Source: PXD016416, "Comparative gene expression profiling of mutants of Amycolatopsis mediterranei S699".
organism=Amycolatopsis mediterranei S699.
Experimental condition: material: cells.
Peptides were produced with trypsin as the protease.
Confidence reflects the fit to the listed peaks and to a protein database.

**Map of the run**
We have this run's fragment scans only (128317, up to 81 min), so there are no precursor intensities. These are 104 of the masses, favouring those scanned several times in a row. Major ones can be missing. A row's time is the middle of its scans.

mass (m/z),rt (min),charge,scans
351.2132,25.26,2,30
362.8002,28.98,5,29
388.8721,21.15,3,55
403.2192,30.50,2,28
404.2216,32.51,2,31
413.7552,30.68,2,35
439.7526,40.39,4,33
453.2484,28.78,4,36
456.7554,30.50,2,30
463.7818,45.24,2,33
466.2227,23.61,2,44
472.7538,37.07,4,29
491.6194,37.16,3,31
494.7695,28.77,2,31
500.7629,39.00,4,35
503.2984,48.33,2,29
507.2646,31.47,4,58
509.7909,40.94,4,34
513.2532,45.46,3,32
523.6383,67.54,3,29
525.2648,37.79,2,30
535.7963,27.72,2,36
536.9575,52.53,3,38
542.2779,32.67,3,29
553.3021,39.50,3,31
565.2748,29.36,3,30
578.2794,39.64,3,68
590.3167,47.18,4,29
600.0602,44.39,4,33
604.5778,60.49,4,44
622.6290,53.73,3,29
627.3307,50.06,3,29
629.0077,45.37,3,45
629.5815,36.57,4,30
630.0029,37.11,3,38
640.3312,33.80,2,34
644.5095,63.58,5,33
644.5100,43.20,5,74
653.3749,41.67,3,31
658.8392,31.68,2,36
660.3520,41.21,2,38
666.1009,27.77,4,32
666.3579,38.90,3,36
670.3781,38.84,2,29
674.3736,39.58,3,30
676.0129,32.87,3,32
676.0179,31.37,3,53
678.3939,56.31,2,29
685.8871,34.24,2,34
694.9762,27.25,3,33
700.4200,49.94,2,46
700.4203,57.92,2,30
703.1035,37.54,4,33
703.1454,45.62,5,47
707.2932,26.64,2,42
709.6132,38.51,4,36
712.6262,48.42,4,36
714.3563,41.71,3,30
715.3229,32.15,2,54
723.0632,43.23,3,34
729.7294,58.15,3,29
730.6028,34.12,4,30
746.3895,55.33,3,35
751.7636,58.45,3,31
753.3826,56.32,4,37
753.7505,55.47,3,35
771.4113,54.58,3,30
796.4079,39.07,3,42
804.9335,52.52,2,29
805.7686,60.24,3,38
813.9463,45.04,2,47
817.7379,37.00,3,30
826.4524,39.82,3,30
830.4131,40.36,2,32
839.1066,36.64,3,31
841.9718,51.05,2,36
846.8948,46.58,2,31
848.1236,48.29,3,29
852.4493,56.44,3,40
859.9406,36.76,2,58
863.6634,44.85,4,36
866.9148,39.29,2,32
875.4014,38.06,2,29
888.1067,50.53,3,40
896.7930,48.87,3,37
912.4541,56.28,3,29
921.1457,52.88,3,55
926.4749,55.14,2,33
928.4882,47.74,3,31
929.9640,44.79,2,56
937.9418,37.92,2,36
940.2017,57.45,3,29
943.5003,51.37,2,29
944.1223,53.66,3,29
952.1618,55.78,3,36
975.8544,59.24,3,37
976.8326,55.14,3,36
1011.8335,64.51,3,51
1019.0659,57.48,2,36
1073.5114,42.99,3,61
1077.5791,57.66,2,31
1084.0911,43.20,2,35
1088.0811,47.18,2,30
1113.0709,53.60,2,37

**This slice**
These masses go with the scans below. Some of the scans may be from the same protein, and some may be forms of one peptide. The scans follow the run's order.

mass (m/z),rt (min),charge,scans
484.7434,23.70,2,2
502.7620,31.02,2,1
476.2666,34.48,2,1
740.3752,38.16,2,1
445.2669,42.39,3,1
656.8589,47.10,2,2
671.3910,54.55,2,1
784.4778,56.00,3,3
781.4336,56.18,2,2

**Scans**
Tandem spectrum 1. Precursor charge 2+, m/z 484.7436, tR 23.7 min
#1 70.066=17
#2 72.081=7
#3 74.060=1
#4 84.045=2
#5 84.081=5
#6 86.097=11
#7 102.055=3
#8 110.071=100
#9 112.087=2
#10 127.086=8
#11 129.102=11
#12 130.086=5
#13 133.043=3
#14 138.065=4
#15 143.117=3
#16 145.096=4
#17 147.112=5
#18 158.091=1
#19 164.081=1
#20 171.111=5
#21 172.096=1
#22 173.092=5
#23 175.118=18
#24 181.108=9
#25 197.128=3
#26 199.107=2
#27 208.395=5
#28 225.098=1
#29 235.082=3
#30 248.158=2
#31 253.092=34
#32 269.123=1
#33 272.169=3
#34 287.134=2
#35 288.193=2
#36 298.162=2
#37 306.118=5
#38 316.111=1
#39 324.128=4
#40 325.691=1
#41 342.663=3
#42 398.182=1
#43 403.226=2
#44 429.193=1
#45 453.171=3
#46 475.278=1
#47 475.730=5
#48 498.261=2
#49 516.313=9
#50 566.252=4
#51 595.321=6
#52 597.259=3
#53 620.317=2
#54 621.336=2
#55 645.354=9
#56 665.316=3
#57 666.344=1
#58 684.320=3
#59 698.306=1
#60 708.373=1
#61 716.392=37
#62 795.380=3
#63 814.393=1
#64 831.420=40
Marked peaks: 72.081 is immonium V, 84.045 is immonium E-H2O, 86.097 is immonium L/I, 102.055 is immonium E, 110.071 is immonium H, 112.087 is immonium R-NH3, 158.091 is y1-NH3, 175.118 is y1, 225.098 is a2, 235.082 is b2-H2O, 253.092 is b2, 287.134 is y2-NH3, 306.118 is b3-H2O, 316.111 is int. DAE, 324.128 is b3, 403.226 is y3, 429.193 is int. DAEL, 453.171 is b4, 516.313 is y4, 566.252 is b5, 645.354 is y5, 716.392 is y6, 814.393 is y7-NH3, 831.420 is y7
Possible peptides: {"HDAELVER": "99%"}
Source protein: DUF3097 domain-containing protein (RAM_23755, A0A9R0NYX1)

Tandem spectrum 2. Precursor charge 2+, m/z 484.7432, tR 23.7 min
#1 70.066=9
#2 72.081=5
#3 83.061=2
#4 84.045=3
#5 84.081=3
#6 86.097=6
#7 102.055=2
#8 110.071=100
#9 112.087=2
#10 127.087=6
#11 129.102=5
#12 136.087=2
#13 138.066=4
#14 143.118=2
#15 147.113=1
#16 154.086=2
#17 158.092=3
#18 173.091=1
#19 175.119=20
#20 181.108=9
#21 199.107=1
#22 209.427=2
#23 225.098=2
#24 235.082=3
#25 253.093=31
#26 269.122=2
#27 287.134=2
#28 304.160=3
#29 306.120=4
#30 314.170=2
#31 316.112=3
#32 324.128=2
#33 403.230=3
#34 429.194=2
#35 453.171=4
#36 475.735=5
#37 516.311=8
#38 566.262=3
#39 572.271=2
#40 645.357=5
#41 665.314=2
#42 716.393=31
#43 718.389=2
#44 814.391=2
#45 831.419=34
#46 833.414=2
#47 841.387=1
The same precursor as scan 1 and at about the same time. Recurring here: scan 1's b4, b5, y1, y3, y4, y5, y6 and y7.
Marked peaks: 72.081 is immonium V, 84.045 is immonium E-H2O, 86.097 is immonium L/I, 102.055 is immonium E, 110.071 is immonium H, 112.087 is immonium R-NH3, 158.092 is y1-NH3, 175.119 is y1, 225.098 is a2, 235.082 is b2-H2O, 253.093 is b2, 287.134 is y2-NH3, 304.160 is y2, 306.120 is b3-H2O, 314.170 is int. AEL, 316.112 is int. DAE, 324.128 is b3, 403.230 is y3, 453.171 is b4, 475.735 is precursor-H2O++, 516.311 is y4, 566.262 is b5, 645.357 is y5, 716.393 is y6, 814.391 is y7-NH3, 831.419 is y7
Possible peptides: {"HDAELVER": "99%"}
Source protein: DUF3097 domain-containing protein (RAM_23755, A0A9R0NYX1)

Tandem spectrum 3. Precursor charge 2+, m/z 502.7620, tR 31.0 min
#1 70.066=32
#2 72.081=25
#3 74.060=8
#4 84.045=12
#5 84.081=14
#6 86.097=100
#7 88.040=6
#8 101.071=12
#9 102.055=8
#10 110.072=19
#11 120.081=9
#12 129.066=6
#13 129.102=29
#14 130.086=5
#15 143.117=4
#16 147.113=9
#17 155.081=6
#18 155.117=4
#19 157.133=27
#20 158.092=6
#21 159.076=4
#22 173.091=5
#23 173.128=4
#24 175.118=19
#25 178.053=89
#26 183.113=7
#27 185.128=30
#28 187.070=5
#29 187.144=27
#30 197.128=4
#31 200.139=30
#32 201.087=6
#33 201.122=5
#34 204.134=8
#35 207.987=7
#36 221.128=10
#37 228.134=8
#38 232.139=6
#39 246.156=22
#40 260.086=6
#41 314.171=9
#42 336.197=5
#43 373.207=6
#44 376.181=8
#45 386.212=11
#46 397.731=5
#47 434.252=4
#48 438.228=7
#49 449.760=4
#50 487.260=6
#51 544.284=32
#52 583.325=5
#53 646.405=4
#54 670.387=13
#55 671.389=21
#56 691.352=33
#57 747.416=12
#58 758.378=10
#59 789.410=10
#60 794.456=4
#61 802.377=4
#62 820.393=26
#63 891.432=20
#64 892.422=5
Marked peaks: 70.066 is immonium P, 74.060 is immonium T, 84.045 is immonium E-H2O, 86.097 is immonium L/I, 102.055 is immonium E, 120.081 is immonium F, 155.081 is int. GP, 157.133 is a2, 158.092 is y1-NH3, 159.076 is int. GT, 173.091 is int. AE-CO, 175.118 is y1, 185.128 is b2, 201.087 is int. AE, 232.139 is y2, 314.171 is b3, 386.212 is y4, 487.260 is y5, 544.284 is y6, 691.352 is y7, 802.377 is y8-H2O, 820.393 is y8, 891.432 is y9
Possible peptides: {"IAEFGTGPGR": "99%"}
Source protein: DUF3097 domain-containing protein (RAM_23755, A0A9R0NYX1)

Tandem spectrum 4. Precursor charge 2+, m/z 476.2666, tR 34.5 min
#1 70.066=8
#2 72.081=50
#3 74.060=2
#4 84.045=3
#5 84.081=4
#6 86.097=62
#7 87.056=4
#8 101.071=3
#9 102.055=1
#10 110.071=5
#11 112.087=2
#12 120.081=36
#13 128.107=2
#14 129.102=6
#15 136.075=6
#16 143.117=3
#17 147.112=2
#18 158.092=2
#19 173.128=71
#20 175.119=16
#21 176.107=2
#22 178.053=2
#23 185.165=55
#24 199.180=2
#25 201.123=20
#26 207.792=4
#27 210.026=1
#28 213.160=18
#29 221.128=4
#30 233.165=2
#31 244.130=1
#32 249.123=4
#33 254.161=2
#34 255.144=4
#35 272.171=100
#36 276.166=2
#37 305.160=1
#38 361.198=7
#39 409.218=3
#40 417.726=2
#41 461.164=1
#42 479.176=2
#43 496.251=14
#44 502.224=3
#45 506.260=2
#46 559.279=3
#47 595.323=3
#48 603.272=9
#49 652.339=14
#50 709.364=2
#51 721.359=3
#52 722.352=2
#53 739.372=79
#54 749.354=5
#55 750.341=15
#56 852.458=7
Marked peaks: 72.081 is immonium V, 86.097 is immonium L/I, 112.087 is immonium R-NH3, 120.081 is immonium F, 158.092 is y1-NH3, 173.128 is int. LS-CO, 175.119 is y1, 185.165 is a2, 201.123 is int. LS, 213.160 is b2, 244.130 is int. SGV, 305.160 is y2-NH3, 409.218 is y3, 417.726 is y8-H2O++, 496.251 is y4, 595.323 is y5, 652.339 is y6, 721.359 is y7-H2O, 722.352 is y7-NH3, 739.372 is y7, 852.458 is y8
Possible peptides: {"VLSGVSSFR": "99%"}
Source protein: DUF3097 domain-containing protein (RAM_23755, A0A9R0NYX1)

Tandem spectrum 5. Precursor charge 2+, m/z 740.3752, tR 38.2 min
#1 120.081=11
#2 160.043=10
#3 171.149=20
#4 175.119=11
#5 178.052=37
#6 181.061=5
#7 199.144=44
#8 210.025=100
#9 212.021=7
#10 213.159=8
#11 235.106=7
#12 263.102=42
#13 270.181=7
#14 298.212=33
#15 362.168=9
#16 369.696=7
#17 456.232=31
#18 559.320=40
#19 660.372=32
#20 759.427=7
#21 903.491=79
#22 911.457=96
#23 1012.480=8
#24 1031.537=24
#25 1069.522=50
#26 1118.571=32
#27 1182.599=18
Marked peaks: 120.081 is immonium F, 175.119 is y1, 235.106 is a2, 263.102 is b2, 362.168 is b3, 559.320 is y5, 660.372 is y6, 759.427 is y7, 903.491 is y9, 1031.537 is y10, 1118.571 is y11
Possible peptides: {"FDVSQGSVTPSSIR": "99%"}
Source protein: Dipeptide/oligopeptide ABC transporter periplasmic protein (RAM_17610, A0A9R0NWP2)

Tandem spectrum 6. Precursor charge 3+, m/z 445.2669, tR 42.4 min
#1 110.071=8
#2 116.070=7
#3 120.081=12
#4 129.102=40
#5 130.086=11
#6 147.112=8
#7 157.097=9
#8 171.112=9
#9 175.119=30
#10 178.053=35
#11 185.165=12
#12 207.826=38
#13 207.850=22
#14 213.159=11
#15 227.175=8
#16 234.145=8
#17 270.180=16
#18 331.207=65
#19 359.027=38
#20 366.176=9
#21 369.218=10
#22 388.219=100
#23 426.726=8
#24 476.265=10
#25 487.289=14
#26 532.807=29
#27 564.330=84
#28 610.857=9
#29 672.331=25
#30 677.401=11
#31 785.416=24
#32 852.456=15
Marked peaks: 110.071 is immonium H, 129.102 is y1-H2O, 130.086 is y1-NH3, 147.112 is y1, 171.112 is b2, 234.145 is y2, 270.180 is b3, 366.176 is int. DHL, 369.218 is y7++, 388.219 is y4, 476.265 is y9++, 487.289 is y5, 532.807 is y10++, 610.857 is y12++, 852.456 is y8
Possible peptides: {"LGVLVDHLVPGSK": "99%"}
Source protein: DUF3097 domain-containing protein (RAM_23755, A0A9R0NYX1)

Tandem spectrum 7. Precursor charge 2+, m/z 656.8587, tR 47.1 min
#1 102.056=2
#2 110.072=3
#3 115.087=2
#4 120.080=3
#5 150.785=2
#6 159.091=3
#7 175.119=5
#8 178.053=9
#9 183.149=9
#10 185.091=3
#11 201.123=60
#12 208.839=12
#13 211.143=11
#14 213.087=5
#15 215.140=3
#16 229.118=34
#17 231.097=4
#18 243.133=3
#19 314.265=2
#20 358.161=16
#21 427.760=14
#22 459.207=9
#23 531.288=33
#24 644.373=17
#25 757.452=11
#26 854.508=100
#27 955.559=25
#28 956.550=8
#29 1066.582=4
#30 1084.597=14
Marked peaks: 102.056 is immonium E, 175.119 is y1, 183.149 is int. PL-CO, 201.123 is a2, 211.143 is int. PL, 213.087 is int. ET-H2O, 215.140 is int. LE-CO, 229.118 is b2, 231.097 is int. ET, 243.133 is int. LE, 358.161 is b3, 427.760 is y8++, 459.207 is b4, 531.288 is y5, 644.373 is y6, 757.452 is y7, 854.508 is y8, 955.559 is y9, 1066.582 is y10-H2O, 1084.597 is y10
Possible peptides: {"DLETPLIGAVER": "99%"}
Source protein: DUF3097 domain-containing protein (RAM_23755, A0A9R0NYX1)

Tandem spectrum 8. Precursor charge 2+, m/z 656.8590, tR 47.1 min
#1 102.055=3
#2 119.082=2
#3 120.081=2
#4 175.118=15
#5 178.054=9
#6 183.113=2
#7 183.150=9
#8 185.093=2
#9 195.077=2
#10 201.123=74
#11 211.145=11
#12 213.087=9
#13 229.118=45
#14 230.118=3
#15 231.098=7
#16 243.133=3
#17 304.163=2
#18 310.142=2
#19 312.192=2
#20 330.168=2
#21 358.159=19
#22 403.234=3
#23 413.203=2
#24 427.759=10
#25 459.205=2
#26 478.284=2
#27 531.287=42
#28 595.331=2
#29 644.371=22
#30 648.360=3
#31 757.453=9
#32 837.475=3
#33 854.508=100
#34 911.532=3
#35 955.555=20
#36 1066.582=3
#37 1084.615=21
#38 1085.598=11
The same precursor as scan 7 and at about the same time. Recurring here: scan 7's b4, y1, y5, y6, y7, y8, y8++ and y9.
Marked peaks: 102.055 is immonium E, 175.118 is y1, 183.150 is int. PL-CO, 201.123 is a2, 211.145 is int. PL, 213.087 is int. ET-H2O, 229.118 is b2, 231.098 is int. ET, 243.133 is int. LE, 304.163 is y2, 312.192 is int. TPL, 330.168 is a3, 358.159 is b3, 403.234 is y3, 427.759 is y8++, 459.205 is b4, 478.284 is y9++, 531.287 is y5, 644.371 is y6, 757.453 is y7, 837.475 is y8-NH3, 854.508 is y8, 955.555 is y9, 1066.582 is y10-H2O
Possible peptides: {"DLETPLIGAVER": "99%"}
Source protein: DUF3097 domain-containing protein (RAM_23755, A0A9R0NYX1)

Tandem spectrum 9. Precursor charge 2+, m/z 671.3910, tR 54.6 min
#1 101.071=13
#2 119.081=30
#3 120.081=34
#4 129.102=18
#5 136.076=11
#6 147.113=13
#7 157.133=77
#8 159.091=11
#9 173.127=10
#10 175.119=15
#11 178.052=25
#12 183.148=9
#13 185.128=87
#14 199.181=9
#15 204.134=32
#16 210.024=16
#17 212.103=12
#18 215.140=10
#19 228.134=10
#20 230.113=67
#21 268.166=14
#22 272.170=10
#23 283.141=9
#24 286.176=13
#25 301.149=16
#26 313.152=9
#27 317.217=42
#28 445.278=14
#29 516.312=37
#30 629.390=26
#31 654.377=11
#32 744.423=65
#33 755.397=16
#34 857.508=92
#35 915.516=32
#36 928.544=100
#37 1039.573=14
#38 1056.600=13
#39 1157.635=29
Marked peaks: 101.071 is immonium Q, 129.102 is y1-H2O, 147.113 is y1, 157.133 is a2, 185.128 is b2, 204.134 is y2, 212.103 is int. TQ-H2O, 215.140 is int. LT, 230.113 is int. TQ, 268.166 is b3-H2O, 283.141 is int. TQA-H2O, 286.176 is b3, 301.149 is int. TQA, 317.217 is y3, 445.278 is y4, 516.312 is y5, 629.390 is y6, 744.423 is y7, 857.508 is y8, 928.544 is y9, 1039.573 is y10-NH3, 1056.600 is y10
Possible peptides: {"ALTQALDLAQLGK": "99%"}
Source protein: Dipeptide/oligopeptide ABC transporter periplasmic protein (RAM_17610, A0A9R0NWP2)

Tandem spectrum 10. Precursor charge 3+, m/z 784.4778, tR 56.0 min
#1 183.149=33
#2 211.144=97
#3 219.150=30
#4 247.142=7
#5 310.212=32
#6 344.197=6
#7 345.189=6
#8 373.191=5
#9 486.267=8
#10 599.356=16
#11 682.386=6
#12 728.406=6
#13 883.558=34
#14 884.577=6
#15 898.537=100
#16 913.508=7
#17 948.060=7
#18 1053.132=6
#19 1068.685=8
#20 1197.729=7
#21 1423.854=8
Marked peaks: 183.149 is int. PL-CO, 211.144 is int. PL, 219.150 is a2, 247.142 is b2, 310.212 is int. PLV, 344.197 is b3, 486.267 is int. PAGFL, 599.356 is y11++, 883.558 is y8, 898.537 is y17++, 948.060 is y18++, 1053.132 is y20++, 1068.685 is y10, 1197.729 is y11
Possible peptides: {"VFPLVPAGFLLEGKPVTLVQVK": "90%"}
Source protein: DUF3097 domain-containing protein (RAM_23755, A0A9R0NYX1)

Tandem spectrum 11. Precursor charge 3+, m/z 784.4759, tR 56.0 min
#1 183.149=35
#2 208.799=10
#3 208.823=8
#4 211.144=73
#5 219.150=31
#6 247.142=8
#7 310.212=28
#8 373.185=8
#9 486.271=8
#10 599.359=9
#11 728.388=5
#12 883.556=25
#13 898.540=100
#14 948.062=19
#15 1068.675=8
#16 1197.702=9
The same precursor as scan 10 and at about the same time. Recurring here: scan 10's b2, y8, y10, y11++, y17++ and y18++.
Marked peaks: 183.149 is int. PL-CO, 211.144 is int. PL, 219.150 is a2, 247.142 is b2, 310.212 is int. PLV, 373.185 is int. PAGF, 486.271 is int. PAGFL, 599.359 is y11++, 883.556 is y8, 898.540 is y17++, 948.062 is y18++, 1068.675 is y10, 1197.702 is y11
Possible peptides: {"VFPLVPAGFLLEGKPVTLVQVK": "90%"}
Source protein: DUF3097 domain-containing protein (RAM_23755, A0A9R0NYX1)

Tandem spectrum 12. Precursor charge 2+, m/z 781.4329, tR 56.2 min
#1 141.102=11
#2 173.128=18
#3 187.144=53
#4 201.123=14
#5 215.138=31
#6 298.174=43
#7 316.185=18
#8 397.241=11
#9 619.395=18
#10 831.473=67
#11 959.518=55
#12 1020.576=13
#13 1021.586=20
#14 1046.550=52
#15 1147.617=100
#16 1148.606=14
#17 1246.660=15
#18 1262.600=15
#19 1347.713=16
Marked peaks: 173.128 is int. TV-CO, 187.144 is a2, 201.123 is int. TV, 215.138 is b2, 298.174 is b3-H2O, 316.185 is b3, 397.241 is b4-H2O, 619.395 is y5, 831.473 is y7, 959.518 is y9, 1046.550 is y10, 1147.617 is y11, 1246.660 is y12, 1347.713 is y13
Possible peptides: {"TITVTSGAPDAFLLR": "99%"}
Source protein: Dipeptide/oligopeptide ABC transporter periplasmic protein (RAM_17610, A0A9R0NWP2)

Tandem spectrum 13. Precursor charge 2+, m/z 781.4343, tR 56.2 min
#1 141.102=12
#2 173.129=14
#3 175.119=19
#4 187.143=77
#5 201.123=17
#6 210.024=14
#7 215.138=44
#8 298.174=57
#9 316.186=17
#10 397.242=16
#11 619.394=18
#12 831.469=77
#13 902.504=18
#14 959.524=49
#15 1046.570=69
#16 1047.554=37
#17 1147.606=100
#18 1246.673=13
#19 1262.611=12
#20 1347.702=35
Same precursor as scan 12 and at about the same time. Recurring here: scan 12's b3, y5, y7, y9, y10, y11, y12 and y13.
Marked peaks: 173.129 is int. TV-CO, 175.119 is y1, 187.143 is a2, 201.123 is int. TV, 215.138 is b2, 298.174 is b3-H2O, 316.186 is b3, 397.242 is b4-H2O, 619.394 is y5, 831.469 is y7, 902.504 is y8, 959.524 is y9, 1046.570 is y10, 1147.606 is y11, 1246.673 is y12, 1347.702 is y13
Possible peptides: {"TITVTSGAPDAFLLR": "99%"}
Source protein: Dipeptide/oligopeptide ABC transporter periplasmic protein (RAM_17610, A0A9R0NWP2)

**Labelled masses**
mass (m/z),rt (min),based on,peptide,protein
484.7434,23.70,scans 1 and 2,HDAELVER,DUF3097 domain-containing protein (A0A9R0NYX1)
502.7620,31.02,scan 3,IAEFGTGPGR,DUF3097 domain-containing protein (A0A9R0NYX1)
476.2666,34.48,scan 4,VLSGVSSFR,DUF3097 domain-containing protein (A0A9R0NYX1)
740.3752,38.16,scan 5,FDVSQGSVTPSSIR,Dipeptide/oligopeptide ABC transporter periplasmic protein (A0A9R0NWP2)
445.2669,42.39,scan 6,LGVLVDHLVPGSK,DUF3097 domain-containing protein (A0A9R0NYX1)
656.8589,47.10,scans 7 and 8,DLETPLIGAVER,DUF3097 domain-containing protein (A0A9R0NYX1)
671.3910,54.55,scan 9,ALTQALDLAQLGK,Dipeptide/oligopeptide ABC transporter periplasmic protein (A0A9R0NWP2)
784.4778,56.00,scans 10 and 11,VFPLVPAGFLLEGKPVTLVQVK,DUF3097 domain-containing protein (A0A9R0NYX1)
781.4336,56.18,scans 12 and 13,TITVTSGAPDAFLLR,Dipeptide/oligopeptide ABC transporter periplasmic protein (A0A9R0NWP2)

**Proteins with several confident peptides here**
- Scans 1, 2, 3, 4, 6, 7, 8, 10 and 11: 6 peptides of DUF3097 domain-containing protein (RAM_23755, A0A9R0NYX1). These scans cover residues 59-80, 116-123, 149-158, 160-172 and 238-258 of its 270 residues.
- Scans 5, 9, 12 and 13: 3 peptides of Dipeptide/oligopeptide ABC transporter periplasmic protein (RAM_17610, A0A9R0NWP2). These scans cover residues 149-163, 297-309 and 510-523 of its 527 residues.